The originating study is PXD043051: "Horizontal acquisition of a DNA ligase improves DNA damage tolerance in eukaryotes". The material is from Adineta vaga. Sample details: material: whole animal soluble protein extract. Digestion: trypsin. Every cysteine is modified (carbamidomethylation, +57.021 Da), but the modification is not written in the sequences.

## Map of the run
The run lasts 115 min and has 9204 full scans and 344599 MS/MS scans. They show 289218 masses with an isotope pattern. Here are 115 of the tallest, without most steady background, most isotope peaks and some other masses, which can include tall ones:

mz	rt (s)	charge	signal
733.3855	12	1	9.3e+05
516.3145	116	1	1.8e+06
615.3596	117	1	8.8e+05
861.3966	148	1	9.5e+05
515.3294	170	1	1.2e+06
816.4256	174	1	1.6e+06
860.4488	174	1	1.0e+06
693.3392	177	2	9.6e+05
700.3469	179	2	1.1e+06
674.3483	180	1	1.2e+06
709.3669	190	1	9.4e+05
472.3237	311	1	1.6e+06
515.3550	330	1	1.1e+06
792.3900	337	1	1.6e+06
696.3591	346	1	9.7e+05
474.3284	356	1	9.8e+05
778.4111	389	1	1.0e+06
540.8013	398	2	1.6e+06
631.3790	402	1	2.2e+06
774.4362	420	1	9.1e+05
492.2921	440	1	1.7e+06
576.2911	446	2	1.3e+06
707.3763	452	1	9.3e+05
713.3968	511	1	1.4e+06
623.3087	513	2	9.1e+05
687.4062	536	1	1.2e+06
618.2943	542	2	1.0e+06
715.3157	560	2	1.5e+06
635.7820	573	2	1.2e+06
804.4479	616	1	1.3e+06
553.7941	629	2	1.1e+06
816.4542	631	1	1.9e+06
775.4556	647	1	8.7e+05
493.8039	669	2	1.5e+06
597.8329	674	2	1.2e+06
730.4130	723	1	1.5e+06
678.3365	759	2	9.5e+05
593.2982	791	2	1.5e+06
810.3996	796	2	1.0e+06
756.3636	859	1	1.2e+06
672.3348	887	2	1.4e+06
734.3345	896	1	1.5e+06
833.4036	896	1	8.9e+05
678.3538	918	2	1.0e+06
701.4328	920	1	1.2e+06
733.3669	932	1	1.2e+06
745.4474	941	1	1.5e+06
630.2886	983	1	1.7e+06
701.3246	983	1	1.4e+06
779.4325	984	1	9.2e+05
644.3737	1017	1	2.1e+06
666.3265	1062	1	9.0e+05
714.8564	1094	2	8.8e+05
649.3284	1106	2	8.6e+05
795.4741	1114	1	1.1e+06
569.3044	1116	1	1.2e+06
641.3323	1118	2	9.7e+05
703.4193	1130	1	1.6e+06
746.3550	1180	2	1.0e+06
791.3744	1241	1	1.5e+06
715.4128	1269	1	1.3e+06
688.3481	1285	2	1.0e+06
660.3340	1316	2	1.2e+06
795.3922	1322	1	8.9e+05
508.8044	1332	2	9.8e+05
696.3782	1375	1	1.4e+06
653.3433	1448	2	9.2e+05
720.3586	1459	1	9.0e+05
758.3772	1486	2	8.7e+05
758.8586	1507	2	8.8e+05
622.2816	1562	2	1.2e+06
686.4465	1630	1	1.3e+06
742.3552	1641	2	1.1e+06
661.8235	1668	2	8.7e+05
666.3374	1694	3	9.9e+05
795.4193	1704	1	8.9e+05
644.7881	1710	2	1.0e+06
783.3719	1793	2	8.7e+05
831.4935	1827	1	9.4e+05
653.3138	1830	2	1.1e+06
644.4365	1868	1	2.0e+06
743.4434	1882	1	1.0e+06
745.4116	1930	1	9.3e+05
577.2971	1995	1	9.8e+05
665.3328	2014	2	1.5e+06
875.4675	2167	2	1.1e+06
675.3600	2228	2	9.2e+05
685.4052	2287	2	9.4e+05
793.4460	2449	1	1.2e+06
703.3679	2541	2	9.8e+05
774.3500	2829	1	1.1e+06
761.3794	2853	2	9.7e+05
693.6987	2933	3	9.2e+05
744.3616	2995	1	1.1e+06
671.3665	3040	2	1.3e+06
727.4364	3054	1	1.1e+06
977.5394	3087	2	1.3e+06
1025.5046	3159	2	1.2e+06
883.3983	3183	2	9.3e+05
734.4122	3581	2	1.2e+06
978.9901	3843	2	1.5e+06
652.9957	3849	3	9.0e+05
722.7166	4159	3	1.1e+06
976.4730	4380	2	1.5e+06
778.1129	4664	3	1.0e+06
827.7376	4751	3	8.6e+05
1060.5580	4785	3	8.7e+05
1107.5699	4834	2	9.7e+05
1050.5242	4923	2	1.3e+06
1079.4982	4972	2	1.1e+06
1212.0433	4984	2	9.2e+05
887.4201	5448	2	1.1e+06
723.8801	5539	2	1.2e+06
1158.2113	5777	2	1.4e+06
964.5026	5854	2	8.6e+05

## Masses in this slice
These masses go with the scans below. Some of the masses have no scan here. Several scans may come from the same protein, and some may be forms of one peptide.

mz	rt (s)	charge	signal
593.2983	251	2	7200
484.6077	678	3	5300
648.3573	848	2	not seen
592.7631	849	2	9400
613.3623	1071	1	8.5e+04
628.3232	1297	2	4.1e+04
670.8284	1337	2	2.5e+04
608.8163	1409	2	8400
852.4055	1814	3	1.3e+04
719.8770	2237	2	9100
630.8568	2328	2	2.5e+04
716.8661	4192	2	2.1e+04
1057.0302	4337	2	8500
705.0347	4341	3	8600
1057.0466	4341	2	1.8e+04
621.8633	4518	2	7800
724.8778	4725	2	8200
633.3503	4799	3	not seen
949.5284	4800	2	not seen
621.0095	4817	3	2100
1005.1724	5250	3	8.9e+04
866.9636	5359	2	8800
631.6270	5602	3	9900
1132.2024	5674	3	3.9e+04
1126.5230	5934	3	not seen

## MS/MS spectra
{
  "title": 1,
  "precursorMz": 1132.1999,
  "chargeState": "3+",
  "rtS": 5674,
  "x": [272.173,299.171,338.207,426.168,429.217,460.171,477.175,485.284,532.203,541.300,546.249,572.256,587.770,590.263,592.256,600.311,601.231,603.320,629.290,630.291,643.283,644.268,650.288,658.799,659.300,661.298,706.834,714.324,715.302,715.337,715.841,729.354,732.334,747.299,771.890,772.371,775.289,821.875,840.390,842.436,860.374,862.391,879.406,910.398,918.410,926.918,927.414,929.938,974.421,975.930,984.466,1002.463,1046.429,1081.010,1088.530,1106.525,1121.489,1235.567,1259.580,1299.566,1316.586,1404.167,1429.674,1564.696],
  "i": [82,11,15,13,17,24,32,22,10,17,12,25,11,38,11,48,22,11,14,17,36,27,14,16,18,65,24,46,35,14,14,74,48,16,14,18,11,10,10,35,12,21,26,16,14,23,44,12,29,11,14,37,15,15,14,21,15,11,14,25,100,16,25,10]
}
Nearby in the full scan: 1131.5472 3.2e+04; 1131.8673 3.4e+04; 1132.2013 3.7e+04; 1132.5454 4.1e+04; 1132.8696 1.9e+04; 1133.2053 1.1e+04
Candidates:
#1 CTNTLAAFNLETNSWELLGQECLEDNVPR [confident, 99%]
Identified fragments:
y2: 272.173
int LGQ: 299.171
b4: 477.175
y4: 485.284
b5-H2O: 572.256
b5: 590.263
y5: 600.311
y10++: 630.291
b6-H2O: 643.283
b6-NH3: 644.268
y11-NH3++: 650.288
y11++: 658.799
y11++ isotope: 659.300
b6: 661.298
y12-NH3++: 706.834
b7-H2O: 714.324
b7-NH3: 715.302
y12++: 715.337
y12++ isotope: 715.841
y6: 729.354
b7: 732.334
y13++: 771.890
y7: 842.436
b8-NH3: 862.391
b8: 879.406
y8-H2O: 984.466
y8: 1002.463
b10-H2O: 1088.530
b10: 1106.525
b11: 1235.567
y10: 1259.580
y11-NH3: 1299.566
y11: 1316.586
y12: 1429.674

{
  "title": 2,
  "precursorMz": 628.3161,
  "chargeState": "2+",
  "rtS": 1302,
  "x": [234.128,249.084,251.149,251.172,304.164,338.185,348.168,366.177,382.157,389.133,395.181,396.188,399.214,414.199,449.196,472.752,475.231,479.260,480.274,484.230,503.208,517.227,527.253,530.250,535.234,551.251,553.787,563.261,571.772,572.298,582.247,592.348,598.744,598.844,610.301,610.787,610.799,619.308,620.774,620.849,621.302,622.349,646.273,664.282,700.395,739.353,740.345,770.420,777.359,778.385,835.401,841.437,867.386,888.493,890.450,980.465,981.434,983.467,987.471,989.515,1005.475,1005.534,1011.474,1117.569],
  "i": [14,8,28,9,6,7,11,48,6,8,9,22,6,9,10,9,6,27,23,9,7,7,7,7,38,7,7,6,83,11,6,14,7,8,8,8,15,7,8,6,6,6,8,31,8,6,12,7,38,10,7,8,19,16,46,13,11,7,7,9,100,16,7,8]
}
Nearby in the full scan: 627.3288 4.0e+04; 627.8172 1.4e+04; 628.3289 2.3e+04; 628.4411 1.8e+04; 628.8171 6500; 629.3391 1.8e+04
Candidates:
#1 LHDLIESGDEK [confident, 99%]
Identified fragments:
b2: 251.149
a3: 338.185
b3-H2O: 348.168
b3: 366.177
int ESGD: 389.133
b4: 479.260
y5-H2O: 517.227
y5: 535.234
y10-NH3++: 563.261
y10++: 571.772
b5: 592.348
precursor-H2O++: 619.308
y6-H2O: 646.273
y6: 664.282
y7: 777.359
y8: 890.450
b9: 980.465
y9-H2O: 987.471
y9: 1005.475

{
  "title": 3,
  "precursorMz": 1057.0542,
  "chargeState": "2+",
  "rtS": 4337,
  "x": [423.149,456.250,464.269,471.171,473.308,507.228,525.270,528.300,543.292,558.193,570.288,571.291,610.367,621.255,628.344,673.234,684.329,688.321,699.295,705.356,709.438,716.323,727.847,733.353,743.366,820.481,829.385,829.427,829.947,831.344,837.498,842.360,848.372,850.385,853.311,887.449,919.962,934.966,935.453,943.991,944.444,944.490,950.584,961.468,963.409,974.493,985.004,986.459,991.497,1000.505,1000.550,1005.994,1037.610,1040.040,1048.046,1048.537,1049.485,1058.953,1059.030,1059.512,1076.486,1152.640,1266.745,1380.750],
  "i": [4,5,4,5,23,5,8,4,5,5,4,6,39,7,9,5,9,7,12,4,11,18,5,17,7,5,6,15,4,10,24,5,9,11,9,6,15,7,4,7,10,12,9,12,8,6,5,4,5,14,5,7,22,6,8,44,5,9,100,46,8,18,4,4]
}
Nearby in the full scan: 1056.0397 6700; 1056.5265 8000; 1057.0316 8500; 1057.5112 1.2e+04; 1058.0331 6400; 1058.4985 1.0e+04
Candidates:
#1 INIDNYDLDSLQVHNLVK [confident, 99%]
Identified fragments:
b4: 456.250
y4: 473.308
b5: 570.288
y5: 610.367
a6: 705.356
y6: 709.438
b6-NH3: 716.323
b6: 733.353
y7-NH3: 820.481
y14++: 829.427
b7-NH3: 831.344
y7: 837.498
b7: 848.372
y16-NH3++: 934.966
b8-NH3: 944.444
y8: 950.584
b8: 961.468
y17-H2O++: 991.497
y17++: 1000.505
y9: 1037.610
precursor-H2O++: 1048.046
precursor-NH3++: 1048.537
b9: 1076.486
y10: 1152.640
y12: 1380.750

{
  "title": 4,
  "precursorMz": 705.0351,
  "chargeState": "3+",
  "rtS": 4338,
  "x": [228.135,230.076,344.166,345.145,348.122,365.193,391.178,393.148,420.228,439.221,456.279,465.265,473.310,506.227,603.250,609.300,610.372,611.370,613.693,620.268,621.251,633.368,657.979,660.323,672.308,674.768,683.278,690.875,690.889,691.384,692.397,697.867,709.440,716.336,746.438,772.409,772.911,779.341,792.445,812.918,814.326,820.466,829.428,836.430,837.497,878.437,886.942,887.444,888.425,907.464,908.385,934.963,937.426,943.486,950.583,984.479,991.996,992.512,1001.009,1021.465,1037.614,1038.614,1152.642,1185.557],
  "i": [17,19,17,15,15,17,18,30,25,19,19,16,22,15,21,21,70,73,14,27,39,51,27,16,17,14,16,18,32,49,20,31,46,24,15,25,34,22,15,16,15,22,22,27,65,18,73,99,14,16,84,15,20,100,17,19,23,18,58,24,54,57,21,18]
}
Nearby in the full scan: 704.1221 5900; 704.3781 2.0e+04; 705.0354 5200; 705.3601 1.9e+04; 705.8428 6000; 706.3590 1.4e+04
The same neutral mass as scan 3, in a different charge state and at about the same time. The peaks in common include scan 3's y4, y5, y6, y7, y8, y9, y10 and y14++.
Candidates:
#1 INIDNYDLDSLQVHNLVK [confident, 99%]
Identified fragments:
b2: 228.135
int QVH: 365.193
b4-NH3: 439.221
y4-NH3: 456.279
y4: 473.310
int IDNY: 506.227
y5: 610.372
y11++: 633.368
y12++: 690.875
y6: 709.440
b6-NH3: 716.336
y13++: 772.409
y13++ isotope: 772.911
y7-NH3: 820.466
y14++: 829.428
y7: 837.497
y15-NH3++: 878.437
y15++: 886.942
y15++ isotope: 887.444
y16-NH3++: 934.963
y16++: 943.486
y8: 950.583
y17-NH3++: 991.996
y9: 1037.614
y9 isotope: 1038.614
y10: 1152.642

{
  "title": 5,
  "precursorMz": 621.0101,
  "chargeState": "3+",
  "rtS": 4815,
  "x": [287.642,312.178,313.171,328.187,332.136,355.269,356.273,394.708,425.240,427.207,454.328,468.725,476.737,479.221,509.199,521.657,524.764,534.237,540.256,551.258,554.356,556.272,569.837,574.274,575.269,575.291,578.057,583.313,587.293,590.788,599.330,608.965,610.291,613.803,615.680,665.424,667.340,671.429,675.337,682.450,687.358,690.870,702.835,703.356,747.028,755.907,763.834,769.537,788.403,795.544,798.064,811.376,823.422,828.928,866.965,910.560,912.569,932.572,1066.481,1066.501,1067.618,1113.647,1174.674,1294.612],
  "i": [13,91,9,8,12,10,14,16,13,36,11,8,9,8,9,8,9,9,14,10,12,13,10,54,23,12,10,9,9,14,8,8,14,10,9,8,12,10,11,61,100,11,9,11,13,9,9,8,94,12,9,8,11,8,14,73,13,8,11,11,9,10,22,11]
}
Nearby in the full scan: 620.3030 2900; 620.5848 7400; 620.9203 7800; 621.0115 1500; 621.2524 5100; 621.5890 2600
Candidates:
#1 KLLVLDIDYTLFDHR [confident, 99%]
Identified fragments:
y4++: 287.642
y2: 312.178
int VLD: 328.187
b3: 355.269
y6++: 394.708
y3: 427.207
y4-H2O: 556.272
y4: 574.274
b6-NH3: 665.424
b6: 682.450
y5: 687.358
y6: 788.403
b7: 795.544
y14++: 866.965
b8: 910.560
y8: 1066.501
b10: 1174.674
y10: 1294.612

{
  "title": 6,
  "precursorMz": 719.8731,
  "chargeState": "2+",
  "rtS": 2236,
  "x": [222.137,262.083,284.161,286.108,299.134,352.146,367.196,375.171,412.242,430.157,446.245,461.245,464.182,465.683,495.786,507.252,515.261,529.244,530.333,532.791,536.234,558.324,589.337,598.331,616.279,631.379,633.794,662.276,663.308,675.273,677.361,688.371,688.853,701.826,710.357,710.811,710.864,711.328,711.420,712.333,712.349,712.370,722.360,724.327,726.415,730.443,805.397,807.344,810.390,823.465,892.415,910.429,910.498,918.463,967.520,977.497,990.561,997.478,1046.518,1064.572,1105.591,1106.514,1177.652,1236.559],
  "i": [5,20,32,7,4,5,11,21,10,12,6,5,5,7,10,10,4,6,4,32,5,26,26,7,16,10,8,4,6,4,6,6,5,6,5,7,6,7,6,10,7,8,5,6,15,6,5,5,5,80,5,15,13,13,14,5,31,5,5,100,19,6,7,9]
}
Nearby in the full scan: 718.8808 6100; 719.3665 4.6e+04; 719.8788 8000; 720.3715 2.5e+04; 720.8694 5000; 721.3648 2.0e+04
Candidates:
#1 TCLPGSPPAPSNIK [confident, 99%]
Identified fragments:
b2: 262.083
int PSN: 299.134
b3: 375.171
y8++: 412.242
b5: 529.244
y11++: 532.791
y5: 558.324
y12++: 589.337
b6: 616.279
precursor-H2O++: 710.864
y7: 726.415
b8: 810.390
y8: 823.465
y9: 910.498
y10: 967.520
y11: 1064.572
y12: 1177.652

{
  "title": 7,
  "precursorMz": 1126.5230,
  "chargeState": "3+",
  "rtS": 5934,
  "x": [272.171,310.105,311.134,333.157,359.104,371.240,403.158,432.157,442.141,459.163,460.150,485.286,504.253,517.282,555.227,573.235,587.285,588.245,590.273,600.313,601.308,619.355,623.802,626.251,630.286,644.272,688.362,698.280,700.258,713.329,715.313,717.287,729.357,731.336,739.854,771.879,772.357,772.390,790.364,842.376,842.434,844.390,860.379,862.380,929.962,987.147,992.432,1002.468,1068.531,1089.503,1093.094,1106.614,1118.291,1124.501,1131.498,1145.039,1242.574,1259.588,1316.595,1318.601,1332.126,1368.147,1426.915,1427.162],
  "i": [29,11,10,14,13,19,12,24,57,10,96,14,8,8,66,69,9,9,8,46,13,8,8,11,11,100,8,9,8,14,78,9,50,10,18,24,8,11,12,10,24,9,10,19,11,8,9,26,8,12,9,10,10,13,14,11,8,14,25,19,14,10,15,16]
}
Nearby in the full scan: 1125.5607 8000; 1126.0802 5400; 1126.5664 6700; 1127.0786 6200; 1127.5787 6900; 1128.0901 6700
Compared with scan 1, the neutral mass is about 17.03 Da lighter. Shared peaks include that scan's y5, y6, y7, y8, y10, y10++, y11 and y13++. Moved by the same mass: that scan's b4 to 460.150, b5 to 573.235, b6 to 644.272, b7 to 715.313, b8 to 862.380.
Candidates:
#1 CTN[Ammonia-loss]TLAAFNLETNSWELLGQECLEDNVPR [likely, 70%]
Identified fragments:
y2: 272.171
int AFN: 333.157
b3: 359.104
y3: 371.240
a4: 432.157
b4-H2O: 442.141
b4: 460.150
y4: 485.286
b5-H2O: 555.227
b5: 573.235
y5: 600.313
b6-H2O: 626.251
y10++: 630.286
b6: 644.272
b7-NH3: 698.280
b7: 715.313
y6: 729.357
y13++: 771.879
y7: 842.434
b8: 862.380
y8: 1002.468
b10: 1089.503
y9: 1131.498
y19++: 1145.039
y10: 1259.588
y11: 1316.595
y22++: 1332.126

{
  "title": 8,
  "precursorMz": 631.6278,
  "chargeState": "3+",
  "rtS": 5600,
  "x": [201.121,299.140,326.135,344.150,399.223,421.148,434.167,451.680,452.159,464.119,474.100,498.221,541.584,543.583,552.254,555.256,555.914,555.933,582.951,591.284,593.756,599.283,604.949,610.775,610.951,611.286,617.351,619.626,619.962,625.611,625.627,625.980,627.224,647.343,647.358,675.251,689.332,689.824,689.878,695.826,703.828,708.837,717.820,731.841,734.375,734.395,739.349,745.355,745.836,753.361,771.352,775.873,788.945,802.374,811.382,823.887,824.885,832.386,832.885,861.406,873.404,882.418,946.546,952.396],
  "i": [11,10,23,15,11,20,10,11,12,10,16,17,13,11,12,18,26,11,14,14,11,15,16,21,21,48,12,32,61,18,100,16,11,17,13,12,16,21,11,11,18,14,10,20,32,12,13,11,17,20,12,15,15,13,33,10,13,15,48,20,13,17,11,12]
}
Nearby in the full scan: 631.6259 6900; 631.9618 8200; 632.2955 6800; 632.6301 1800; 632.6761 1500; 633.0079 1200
Candidates: no peptide assigned

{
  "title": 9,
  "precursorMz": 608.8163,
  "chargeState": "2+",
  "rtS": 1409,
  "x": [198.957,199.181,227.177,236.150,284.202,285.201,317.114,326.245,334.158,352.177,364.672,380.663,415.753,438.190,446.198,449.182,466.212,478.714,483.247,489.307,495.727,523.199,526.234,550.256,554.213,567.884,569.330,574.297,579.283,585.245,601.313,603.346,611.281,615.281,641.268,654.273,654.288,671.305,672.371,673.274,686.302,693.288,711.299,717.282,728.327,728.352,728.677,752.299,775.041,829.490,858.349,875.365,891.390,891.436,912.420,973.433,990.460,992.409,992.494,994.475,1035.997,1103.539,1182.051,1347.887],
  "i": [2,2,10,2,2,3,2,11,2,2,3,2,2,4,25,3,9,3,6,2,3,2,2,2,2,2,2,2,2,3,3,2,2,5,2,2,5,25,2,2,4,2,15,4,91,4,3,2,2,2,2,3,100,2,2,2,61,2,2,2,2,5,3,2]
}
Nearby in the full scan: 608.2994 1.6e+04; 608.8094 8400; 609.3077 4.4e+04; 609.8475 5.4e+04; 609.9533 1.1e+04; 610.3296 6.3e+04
Candidates:
#1 LLVYGGMNGHR [confident, 99%]
Identified fragments:
a2: 199.181
b2: 227.177
b3: 326.245
y3-NH3: 352.177
y7++: 364.672
y8++: 446.198
y4-NH3: 466.212
y4: 483.247
b4: 489.307
y9++: 495.727
b6: 603.346
y6-NH3: 654.273
y6: 671.305
y7-NH3: 711.299
y7: 728.327
y8: 891.390
y9-NH3: 973.433
y9: 990.460
y10: 1103.539

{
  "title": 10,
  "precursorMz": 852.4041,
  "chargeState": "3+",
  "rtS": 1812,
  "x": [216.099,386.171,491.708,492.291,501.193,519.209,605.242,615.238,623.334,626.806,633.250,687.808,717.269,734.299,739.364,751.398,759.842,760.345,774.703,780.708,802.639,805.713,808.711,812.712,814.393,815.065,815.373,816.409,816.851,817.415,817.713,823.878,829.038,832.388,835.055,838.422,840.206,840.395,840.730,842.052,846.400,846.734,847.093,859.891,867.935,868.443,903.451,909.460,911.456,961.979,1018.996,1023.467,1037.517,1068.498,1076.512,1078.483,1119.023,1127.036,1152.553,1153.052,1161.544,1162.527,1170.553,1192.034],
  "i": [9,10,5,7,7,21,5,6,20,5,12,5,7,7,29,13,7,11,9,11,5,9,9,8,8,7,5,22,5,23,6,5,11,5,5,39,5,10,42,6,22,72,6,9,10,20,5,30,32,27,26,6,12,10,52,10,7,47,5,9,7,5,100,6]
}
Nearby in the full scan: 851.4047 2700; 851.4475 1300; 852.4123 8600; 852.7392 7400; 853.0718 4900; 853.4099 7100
Candidates:
#1 NTSTDNASTR[Methyl]P[Oxidation]QSQQASQMAFVR [possible, 40%]
Identified fragments:
b2: 216.099
b4-H2O: 386.171
y4: 492.291
b5-H2O: 501.193
b5: 519.209
b6-H2O: 615.238
y5: 623.334
y11++: 626.806
b6: 633.250
y6: 751.398
b14++: 759.842
b14++ isotope: 760.345
y21+++: 780.708
y22+++: 814.393
b15++: 823.878
y7: 838.422
precursor-H2O+++: 846.400
precursor-NH3+++: 846.734
y8: 909.460
y17++: 961.979
y18++: 1018.996
y9: 1037.517
y19++: 1076.512
y20++: 1127.036
y21-H2O++: 1161.544
y21++: 1170.553

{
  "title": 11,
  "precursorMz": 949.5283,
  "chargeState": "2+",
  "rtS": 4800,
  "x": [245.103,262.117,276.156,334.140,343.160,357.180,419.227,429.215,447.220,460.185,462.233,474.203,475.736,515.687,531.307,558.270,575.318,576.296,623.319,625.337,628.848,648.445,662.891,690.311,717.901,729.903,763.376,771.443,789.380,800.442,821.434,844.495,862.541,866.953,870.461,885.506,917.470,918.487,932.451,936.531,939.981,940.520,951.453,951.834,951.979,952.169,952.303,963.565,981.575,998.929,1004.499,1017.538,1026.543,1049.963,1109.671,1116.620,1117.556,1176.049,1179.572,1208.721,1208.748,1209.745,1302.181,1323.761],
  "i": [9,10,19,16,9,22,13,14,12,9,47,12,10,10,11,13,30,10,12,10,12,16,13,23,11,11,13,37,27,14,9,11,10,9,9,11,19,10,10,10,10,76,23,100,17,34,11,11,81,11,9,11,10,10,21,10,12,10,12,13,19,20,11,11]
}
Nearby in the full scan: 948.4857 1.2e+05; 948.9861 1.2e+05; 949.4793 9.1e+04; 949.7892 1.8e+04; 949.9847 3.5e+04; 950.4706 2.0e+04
Candidates:
#1 EFGLQDVKPLPVIWEK [confident, 99%]
Identified fragments:
y2: 276.156
b3: 334.140
int QDV: 343.160
int LQD: 357.180
a4: 419.227
b4-H2O: 429.215
b4: 447.220
y3: 462.233
y4: 575.318
int PVIWE: 625.337
b6: 690.311
y12-NH3++: 717.901
y6: 771.443
b7: 789.380
b8: 917.470
precursor-H2O++: 940.520
y8-H2O: 963.565
y8: 981.575
y9: 1109.671
y10: 1208.748
y10 isotope: 1209.745
y11: 1323.761

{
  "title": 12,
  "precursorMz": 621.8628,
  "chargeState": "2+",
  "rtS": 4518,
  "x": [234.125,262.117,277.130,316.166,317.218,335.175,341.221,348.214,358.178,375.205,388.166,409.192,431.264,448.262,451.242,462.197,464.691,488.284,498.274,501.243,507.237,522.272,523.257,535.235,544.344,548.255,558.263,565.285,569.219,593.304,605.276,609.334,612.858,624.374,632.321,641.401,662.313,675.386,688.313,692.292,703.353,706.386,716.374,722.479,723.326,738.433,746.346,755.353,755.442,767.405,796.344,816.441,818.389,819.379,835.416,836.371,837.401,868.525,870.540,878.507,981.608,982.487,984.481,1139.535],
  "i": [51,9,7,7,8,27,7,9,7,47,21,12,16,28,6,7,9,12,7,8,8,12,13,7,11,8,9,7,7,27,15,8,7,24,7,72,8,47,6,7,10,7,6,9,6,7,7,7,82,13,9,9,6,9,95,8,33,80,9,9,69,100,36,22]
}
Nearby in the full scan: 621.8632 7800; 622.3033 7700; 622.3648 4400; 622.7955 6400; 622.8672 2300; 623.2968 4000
Candidates:
#1 NFLLNPLNGLK [confident, 99%]
Identified fragments:
a2: 234.125
b2: 262.117
y3: 317.218
int LLN: 341.221
b3-NH3: 358.178
b3: 375.205
y4: 431.264
b4: 488.284
y5: 544.344
precursor-H2O++: 612.858
y6-NH3: 624.374
y6: 641.401
y7: 755.442
y8: 868.525
y9: 981.608
Probably mixed in: NFFCNILGMK, charge 2, m/z 622.30; its peaks: y3 335.175, y4 448.262, b4 569.219, y6 675.386, b6 796.344, y7 835.416, y8 982.487

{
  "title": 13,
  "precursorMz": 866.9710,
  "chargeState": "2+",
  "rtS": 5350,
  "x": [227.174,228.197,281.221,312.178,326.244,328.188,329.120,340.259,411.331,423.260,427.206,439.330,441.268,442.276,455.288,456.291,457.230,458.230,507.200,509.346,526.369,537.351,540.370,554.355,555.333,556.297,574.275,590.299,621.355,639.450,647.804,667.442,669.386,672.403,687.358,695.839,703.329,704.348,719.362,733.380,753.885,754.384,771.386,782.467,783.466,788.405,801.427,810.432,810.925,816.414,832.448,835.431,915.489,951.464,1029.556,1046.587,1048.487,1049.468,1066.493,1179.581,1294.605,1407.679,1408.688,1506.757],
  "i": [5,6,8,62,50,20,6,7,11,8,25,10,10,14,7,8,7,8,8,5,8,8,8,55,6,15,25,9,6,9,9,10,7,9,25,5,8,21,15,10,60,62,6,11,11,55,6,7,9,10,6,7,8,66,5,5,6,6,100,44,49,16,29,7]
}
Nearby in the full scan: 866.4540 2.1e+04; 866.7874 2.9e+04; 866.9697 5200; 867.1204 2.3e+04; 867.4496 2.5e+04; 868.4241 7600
Against scan 5, the neutral mass is about 128.08 Da lighter. Shared peaks include scan 5's y2, y3, y4, y5, y6, y8 and y10. Moved by the same mass: scan 5's b6 to 554.355 (b5 here), b8 to 782.467 (b7 here), b10 to 1046.587 (b9 here).
Candidates:
#1 LLVLDIDYTLFDHR [confident, 99%]
Identified fragments:
b2: 227.174
y2: 312.178
b3: 326.244
int VLD: 328.188
a4: 411.331
y3: 427.206
b4: 439.330
int LVLD: 441.268
int LDID: 457.230
b5: 554.355
y4: 574.275
y9++: 590.299
y10++: 647.804
b6: 667.442
y5: 687.358
y11-NH3++: 695.839
y11++: 704.348
y12++: 753.885
y12++ isotope: 754.384
y6-NH3: 771.386
b7: 782.467
b7 isotope: 783.466
y6: 788.405
y13-H2O++: 801.427
y13++: 810.432
y7: 951.464
b9: 1046.587
y8-H2O: 1048.487
y8-NH3: 1049.468
y8: 1066.493
y9: 1179.581
y10: 1294.605
y11: 1407.679
y12: 1506.757

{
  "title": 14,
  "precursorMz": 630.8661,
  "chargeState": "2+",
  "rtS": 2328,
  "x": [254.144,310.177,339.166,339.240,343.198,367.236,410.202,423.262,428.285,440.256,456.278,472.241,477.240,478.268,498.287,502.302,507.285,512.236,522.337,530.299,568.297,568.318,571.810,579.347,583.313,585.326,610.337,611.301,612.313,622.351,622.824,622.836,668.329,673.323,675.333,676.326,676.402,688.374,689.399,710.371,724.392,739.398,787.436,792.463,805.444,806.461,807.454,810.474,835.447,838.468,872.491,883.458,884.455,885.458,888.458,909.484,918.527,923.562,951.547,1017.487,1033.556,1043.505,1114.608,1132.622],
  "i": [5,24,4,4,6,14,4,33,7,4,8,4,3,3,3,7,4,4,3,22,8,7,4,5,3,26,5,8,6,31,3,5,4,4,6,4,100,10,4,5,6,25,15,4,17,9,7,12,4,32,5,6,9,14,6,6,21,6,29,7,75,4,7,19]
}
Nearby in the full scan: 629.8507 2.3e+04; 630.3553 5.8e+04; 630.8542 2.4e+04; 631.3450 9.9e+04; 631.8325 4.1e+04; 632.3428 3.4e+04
Candidates:
#1 KVDLEPGVIYK [confident, 99%]
Identified fragments:
y2: 310.177
b3: 343.198
int PGVI: 367.236
y3: 423.262
a4: 428.285
b4: 456.278
y4: 522.337
int PGVIY: 530.299
b5-NH3: 568.297
y5: 579.347
b5: 585.326
precursor-NH3++: 622.351
y6: 676.402
b7: 739.398
y7-H2O: 787.436
y7: 805.444
a8: 810.474
b8: 838.468
y8: 918.527
b9: 951.547
y9: 1033.556
b10: 1114.608
y10: 1132.622

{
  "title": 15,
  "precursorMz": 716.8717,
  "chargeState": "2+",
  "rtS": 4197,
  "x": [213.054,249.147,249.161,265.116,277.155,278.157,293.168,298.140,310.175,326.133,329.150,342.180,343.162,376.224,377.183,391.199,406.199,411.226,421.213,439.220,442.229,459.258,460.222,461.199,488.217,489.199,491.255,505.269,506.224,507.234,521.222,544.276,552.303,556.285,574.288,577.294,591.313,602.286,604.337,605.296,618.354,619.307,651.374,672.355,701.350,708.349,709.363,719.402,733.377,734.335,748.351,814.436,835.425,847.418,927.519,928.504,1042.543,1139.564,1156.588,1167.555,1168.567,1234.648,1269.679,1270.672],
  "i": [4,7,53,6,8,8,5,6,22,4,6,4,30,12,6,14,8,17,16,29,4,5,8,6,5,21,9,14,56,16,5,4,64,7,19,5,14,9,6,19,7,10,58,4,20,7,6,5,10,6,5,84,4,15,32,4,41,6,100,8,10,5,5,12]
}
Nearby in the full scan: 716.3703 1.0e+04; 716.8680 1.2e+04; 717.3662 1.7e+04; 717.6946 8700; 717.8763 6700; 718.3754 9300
Candidates:
#1 YLNDLYVLEYK [confident, 99%]
Identified fragments:
a2: 249.161
b2: 277.155
y2: 310.175
int LND: 343.162
int LYV: 376.224
b3: 391.199
int LEY: 406.199
y3-H2O: 421.213
y3: 439.220
b4-H2O: 488.217
b4-NH3: 489.199
int YVLE: 505.269
b4: 506.224
y4: 552.303
a5: 591.313
b5-NH3: 602.286
b5: 619.307
y5: 651.374
precursor-NH3++: 708.349
y6: 814.436
y7: 927.519
y8: 1042.543
y9-NH3: 1139.564
y9: 1156.588
y10: 1269.679

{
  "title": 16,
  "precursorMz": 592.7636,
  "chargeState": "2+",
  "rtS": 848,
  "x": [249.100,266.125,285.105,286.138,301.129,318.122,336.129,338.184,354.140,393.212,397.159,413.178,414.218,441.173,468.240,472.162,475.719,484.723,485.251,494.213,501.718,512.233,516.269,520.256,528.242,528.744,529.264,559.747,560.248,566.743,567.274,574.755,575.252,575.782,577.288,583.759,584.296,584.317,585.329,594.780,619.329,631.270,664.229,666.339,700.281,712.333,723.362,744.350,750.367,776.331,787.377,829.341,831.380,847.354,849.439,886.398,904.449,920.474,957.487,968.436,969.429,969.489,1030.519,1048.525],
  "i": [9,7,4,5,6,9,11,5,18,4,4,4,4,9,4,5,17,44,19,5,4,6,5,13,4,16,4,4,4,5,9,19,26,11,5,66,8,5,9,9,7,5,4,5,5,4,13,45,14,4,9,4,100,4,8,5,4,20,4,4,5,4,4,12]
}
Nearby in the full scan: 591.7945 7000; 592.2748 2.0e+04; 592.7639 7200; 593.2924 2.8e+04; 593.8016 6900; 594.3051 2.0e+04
Candidates:
#1 ESHSCVFYR [confident, 99%]
Identified fragments:
b3-H2O: 336.129
y2: 338.184
b3: 354.140
a4: 413.178
b4: 441.173
int SHSC: 472.162
y7-H2O++: 475.719
y7++: 484.723
y3: 485.251
y8++: 528.242
precursor-H2O++: 583.759
y4: 584.317
b6: 700.281
y5: 744.350
b7-H2O: 829.341
y6: 831.380
b7: 847.354
y7: 968.436
Probably mixed in: HQAVMVGMGQK, charge 2, m/z 593.30; its peaks: b2 266.125, y5 520.256, b5 567.274, b6 666.339, b7 723.362, y7 750.367, y9 920.474, y10 1048.525

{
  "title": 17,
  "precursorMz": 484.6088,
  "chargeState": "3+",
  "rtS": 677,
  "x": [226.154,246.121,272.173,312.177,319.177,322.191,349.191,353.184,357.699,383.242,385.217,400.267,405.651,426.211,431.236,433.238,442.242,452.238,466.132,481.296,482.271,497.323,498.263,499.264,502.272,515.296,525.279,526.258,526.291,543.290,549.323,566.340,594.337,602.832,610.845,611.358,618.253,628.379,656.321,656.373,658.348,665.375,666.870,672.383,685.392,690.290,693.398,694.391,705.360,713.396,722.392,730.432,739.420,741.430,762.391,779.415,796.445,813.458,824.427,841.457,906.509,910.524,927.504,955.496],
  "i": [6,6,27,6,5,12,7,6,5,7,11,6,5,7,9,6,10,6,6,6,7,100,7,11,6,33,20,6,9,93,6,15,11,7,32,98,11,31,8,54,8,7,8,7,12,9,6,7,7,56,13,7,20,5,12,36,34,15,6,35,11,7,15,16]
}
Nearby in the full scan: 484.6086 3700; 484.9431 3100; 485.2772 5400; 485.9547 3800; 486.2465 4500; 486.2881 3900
Candidates:
#1 RLDGTIGQNPKPR [confident, 99%]
Identified fragments:
int PK: 226.154
y2: 272.173
y3-NH3: 383.242
b3: 385.217
y3: 400.267
b4: 442.242
y4: 497.323
a5: 515.296
b5-H2O: 525.279
b5-NH3: 526.258
b5: 543.290
y5-NH3: 594.337
y5: 611.358
a6: 628.379
b6: 656.373
b7: 713.396
y6-NH3: 722.392
y6: 739.420
y7-NH3: 779.415
y7: 796.445
a8: 813.458
b8-NH3: 824.427
b8: 841.457
a9: 927.504
b9: 955.496

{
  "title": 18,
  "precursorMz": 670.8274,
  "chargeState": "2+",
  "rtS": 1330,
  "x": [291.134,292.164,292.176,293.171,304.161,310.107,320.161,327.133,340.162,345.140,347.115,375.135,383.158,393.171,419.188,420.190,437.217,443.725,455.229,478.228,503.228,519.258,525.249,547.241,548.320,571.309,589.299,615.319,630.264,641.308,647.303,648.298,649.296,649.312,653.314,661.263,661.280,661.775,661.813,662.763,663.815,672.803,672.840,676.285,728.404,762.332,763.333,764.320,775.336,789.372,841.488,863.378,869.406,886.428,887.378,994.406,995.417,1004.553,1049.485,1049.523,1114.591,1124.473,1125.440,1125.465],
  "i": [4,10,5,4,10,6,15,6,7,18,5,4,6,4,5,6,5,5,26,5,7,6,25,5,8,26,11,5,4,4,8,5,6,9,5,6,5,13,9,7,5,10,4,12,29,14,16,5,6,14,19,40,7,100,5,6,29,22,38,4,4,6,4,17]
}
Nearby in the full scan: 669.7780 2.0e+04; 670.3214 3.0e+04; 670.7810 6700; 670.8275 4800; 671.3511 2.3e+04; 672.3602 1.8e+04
Candidates: not identified

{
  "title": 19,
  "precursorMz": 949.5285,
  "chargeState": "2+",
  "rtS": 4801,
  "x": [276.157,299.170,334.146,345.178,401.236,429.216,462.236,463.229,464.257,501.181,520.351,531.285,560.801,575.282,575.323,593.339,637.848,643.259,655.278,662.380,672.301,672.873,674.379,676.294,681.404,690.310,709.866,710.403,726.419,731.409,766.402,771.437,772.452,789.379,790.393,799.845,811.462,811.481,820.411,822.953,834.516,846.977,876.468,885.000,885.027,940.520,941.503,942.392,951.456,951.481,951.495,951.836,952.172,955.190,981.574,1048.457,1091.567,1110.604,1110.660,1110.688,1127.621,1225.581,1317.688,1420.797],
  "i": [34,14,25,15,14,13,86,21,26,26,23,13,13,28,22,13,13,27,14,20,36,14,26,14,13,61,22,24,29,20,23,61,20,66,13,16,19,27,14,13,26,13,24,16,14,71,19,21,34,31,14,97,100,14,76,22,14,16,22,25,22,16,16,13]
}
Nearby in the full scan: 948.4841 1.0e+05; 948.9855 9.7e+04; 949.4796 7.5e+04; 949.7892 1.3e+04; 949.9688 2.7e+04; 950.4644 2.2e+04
The same precursor as scan 11 and at about the same time. The peaks in common include that scan's b3, b6, b7, y2, y3, y4, y6 and y8.
Candidates:
#1 EFGLQDVKPLPVIWEK [confident, 99%]
Identified fragments:
y2: 276.157
int GLQ: 299.170
b3: 334.146
b4-H2O: 429.216
y3: 462.236
int PLPVI: 520.351
b5: 575.282
y4: 575.323
b12++: 662.380
b6-H2O: 672.301
y5: 674.379
b6: 690.310
b13-NH3++: 710.403
y12++: 726.419
y6: 771.437
b7: 789.379
y14++: 811.462
b15++: 876.468
y15++: 885.000
precursor-H2O++: 940.520
y8: 981.574
b10-NH3: 1110.604
b10: 1127.621

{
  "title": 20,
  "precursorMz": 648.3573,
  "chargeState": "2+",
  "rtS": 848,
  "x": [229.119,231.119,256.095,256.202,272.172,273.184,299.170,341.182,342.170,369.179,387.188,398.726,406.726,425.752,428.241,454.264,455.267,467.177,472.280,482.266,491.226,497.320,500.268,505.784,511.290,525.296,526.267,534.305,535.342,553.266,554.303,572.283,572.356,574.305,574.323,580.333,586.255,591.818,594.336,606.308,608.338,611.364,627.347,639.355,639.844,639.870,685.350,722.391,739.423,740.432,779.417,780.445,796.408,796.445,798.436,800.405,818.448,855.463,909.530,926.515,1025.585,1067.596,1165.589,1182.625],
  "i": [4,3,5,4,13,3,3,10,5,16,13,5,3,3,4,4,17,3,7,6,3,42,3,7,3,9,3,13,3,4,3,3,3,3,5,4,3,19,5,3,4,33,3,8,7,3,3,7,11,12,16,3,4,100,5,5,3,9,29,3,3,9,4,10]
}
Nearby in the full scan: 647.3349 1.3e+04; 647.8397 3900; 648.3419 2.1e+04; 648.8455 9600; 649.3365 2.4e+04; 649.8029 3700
Compared with scan 17, this peptide measures about 156.10 Da lighter. Recurring here: that scan's y2, y4, y5, y6 and y7. Moved by the same mass: that scan's b3 to 229.119 (b2 here), b5 to 387.188 (b4 here), b6 to 500.268 (b5 here), b8 to 685.350 (b7 here).
Candidates:
#1 LDGTIGQNPKPR [confident, 99%]
Identified fragments:
b2: 229.119
y2: 272.172
int IGQ: 299.170
b4-H2O: 369.179
b4: 387.188
y7++: 398.726
y8++: 455.267
a5: 472.280
b5-H2O: 482.266
y4: 497.320
b5: 500.268
y10-H2O++: 525.296
y10++: 534.305
y11++: 591.818
y5-NH3: 594.336
y5: 611.364
precursor-H2O++: 639.355
precursor-NH3++: 639.844
b7: 685.350
y6-NH3: 722.391
y6: 739.423
y7-NH3: 779.417
y7: 796.445
y8: 909.530
y10: 1067.596
y11-NH3: 1165.589
y11: 1182.625

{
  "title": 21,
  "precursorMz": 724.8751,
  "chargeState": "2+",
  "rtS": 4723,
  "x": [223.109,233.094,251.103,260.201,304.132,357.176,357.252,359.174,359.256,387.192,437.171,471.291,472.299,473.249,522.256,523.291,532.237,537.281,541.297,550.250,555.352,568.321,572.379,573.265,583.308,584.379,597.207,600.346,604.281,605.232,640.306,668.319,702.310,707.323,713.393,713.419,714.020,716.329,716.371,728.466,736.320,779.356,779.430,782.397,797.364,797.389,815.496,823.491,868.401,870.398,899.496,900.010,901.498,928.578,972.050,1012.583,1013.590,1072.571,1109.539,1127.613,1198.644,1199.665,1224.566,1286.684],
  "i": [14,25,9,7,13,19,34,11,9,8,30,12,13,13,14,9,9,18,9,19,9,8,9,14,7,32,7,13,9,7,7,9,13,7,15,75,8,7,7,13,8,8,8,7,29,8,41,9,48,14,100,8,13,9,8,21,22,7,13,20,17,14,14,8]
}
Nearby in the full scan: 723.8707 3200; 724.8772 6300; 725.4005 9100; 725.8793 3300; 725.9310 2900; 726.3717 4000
Candidates:
#1 YSADLWELNPLK [confident, 99%]
Identified fragments:
a2: 223.109
b2-H2O: 233.094
b2: 251.103
y2: 260.201
b3-H2O: 304.132
int ELN: 357.176
y3: 357.252
b4: 437.171
y4: 471.291
a5: 522.256
b5-H2O: 532.237
b5: 550.250
y5: 584.379
y6: 713.419
precursor-NH3++: 716.371
b6: 736.320
y7: 899.496
y8: 1012.583
y8 isotope: 1013.590
y9: 1127.613
y10: 1198.644

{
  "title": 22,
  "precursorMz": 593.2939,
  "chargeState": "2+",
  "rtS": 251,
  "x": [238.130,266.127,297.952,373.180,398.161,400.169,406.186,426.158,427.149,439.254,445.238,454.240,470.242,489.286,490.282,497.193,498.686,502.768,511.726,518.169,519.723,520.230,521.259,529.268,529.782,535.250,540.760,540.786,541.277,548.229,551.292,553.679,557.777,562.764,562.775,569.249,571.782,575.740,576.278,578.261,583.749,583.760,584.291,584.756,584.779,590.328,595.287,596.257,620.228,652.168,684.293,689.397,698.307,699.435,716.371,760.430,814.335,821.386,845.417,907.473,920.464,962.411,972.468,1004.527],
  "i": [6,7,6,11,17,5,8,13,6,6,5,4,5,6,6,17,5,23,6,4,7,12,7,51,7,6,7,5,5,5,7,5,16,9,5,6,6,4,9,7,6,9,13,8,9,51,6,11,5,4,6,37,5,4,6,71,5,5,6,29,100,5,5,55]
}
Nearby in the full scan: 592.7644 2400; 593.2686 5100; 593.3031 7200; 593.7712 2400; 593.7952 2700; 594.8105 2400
Candidates:
#1 AGHCAVTVNTR [confident, 99%]
Identified fragments:
a3: 238.130
b3: 266.127
y3-NH3: 373.180
a4: 398.161
b4: 426.158
y4: 489.286
b5: 497.193
y9++: 529.268
y10++: 557.777
b6-H2O: 578.261
precursor-H2O++: 584.291
precursor-NH3++: 584.779
y5: 590.328
b6: 596.257
y6: 689.397
y7: 760.430
y8: 920.464

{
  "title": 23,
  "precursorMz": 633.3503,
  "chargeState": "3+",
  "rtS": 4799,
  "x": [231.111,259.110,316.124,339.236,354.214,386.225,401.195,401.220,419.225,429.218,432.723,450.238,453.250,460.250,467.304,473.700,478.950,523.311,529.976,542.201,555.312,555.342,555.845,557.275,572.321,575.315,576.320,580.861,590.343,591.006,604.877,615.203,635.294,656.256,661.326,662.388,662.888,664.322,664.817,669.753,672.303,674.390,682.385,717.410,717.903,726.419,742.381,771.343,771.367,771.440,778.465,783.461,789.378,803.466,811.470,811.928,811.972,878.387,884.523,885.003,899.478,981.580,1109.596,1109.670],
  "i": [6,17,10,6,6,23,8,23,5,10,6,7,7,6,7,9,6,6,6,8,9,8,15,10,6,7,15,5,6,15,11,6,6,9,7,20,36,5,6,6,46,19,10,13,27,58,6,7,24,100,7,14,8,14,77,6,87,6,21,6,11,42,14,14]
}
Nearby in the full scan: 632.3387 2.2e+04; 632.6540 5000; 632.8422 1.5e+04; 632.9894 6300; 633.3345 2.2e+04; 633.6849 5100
The same neutral mass as scan 11, in a different charge state and at about the same time. Recurring here: scan 11's b7, y4, y6, y8 and y9.
Candidates:
#1 EFGLQDVKPLPVIWEK [confident, 99%]
Identified fragments:
b2-H2O: 259.110
b3-H2O: 316.124
y6++: 386.225
b4-H2O: 429.218
b8-H2O++: 450.238
b10-H2O++: 555.312
y9++: 555.342
b5-H2O: 557.275
y4: 575.315
y15+++: 590.343
y10++: 604.877
y11++: 662.388
b6-H2O: 672.303
y5: 674.390
y12-H2O++: 717.410
y12-NH3++: 717.903
y12++: 726.419
b7-H2O: 771.367
y6: 771.440
b7: 789.378
y14++: 811.470
y14++ isotope: 811.972
y7: 884.523
y15++: 885.003
b8-H2O: 899.478
y8: 981.580
b10-H2O: 1109.596
y9: 1109.670

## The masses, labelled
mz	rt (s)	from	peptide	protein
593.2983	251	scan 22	AGHCAVTVNTR	Fibronectin type-III domain-containing protein (A0A815ELN9)
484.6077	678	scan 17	RLDGTIGQNPKPR	Fibronectin type-III domain-containing protein (A0A815ELN9)
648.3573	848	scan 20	LDGTIGQNPKPR	Fibronectin type-III domain-containing protein (A0A815ELN9)
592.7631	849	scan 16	ESHSCVFYR	Fibronectin type-III domain-containing protein (A0A815ELN9)
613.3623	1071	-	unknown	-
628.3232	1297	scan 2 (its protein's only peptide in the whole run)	LHDLIESGDEK	Structure-specific endonuclease subunit SLX4 (A0A814KXB1) (rests on one peptide)
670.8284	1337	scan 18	unknown	-
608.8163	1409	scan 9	LLVYGGMNGHR	Fibronectin type-III domain-containing protein (A0A815ELN9)
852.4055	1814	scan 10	NTSTDNASTR[Methyl]P[Oxidation]QSQQASQMAFVR (only a guess)	Fibronectin type-III domain-containing protein (A0A815ELN9), if the peptide is right
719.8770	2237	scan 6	TCLPGSPPAPSNIK	Fibronectin type-III domain-containing protein (A0A815ELN9)
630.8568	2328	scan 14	KVDLEPGVIYK	a variant or close relative of Fibronectin type-III domain-containing protein (A0A815ELN9)
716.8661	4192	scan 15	YLNDLYVLEYK	a variant or close relative of Fibronectin type-III domain-containing protein (A0A815ELN9)
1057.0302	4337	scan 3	INIDNYDLDSLQVHNLVK	a variant or close relative of Fibronectin type-III domain-containing protein (A0A815ELN9)
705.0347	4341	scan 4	INIDNYDLDSLQVHNLVK	a variant or close relative of Fibronectin type-III domain-containing protein (A0A815ELN9)
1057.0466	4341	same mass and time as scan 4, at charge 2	INIDNYDLDSLQVHNLVK	a variant or close relative of Fibronectin type-III domain-containing protein (A0A815ELN9)
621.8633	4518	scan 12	NFLLNPLNGLK	Ubiquitin-like domain-containing CTD phosphatase 1 (A0A815Y8T0)
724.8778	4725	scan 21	YSADLWELNPLK	Fibronectin type-III domain-containing protein (A0A815ELN9)
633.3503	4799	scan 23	EFGLQDVKPLPVIWEK	Ubiquitin-like domain-containing CTD phosphatase 1 (A0A815Y8T0)
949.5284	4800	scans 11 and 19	EFGLQDVKPLPVIWEK	Ubiquitin-like domain-containing CTD phosphatase 1 (A0A815Y8T0)
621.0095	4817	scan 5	KLLVLDIDYTLFDHR	Ubiquitin-like domain-containing CTD phosphatase 1 (A0A815Y8T0)
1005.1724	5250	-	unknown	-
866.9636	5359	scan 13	LLVLDIDYTLFDHR	Ubiquitin-like domain-containing CTD phosphatase 1 (A0A815Y8T0)
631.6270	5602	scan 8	unknown	-
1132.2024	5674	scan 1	CTNTLAAFNLETNSWELLGQECLEDNVPR	Fibronectin type-III domain-containing protein (A0A815ELN9)
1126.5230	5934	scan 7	CTN[Ammonia-loss]TLAAFNLETNSWELLGQECLEDNVPR (uncertain)	Fibronectin type-III domain-containing protein (A0A815ELN9), if the peptide is right

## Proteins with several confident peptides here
- Scans 1, 3, 4, 6, 9, 14, 15, 16, 17, 20, 21 and 22: 11 peptides of Fibronectin type-III domain-containing protein (EDS130_LOCUS31428, A0A815ELN9, Adineta ricciae) or of its close relatives. Scans 7 and 10 may belong here too.
- Scans 5, 11, 12, 13, 19 and 23: 4 peptides of Ubiquitin-like domain-containing CTD phosphatase 1 (EDS130_LOCUS20883, A0A815Y8T0, Adineta ricciae). These scans cover residues 146-160, 240-255 and 274-284 of its 341 residues.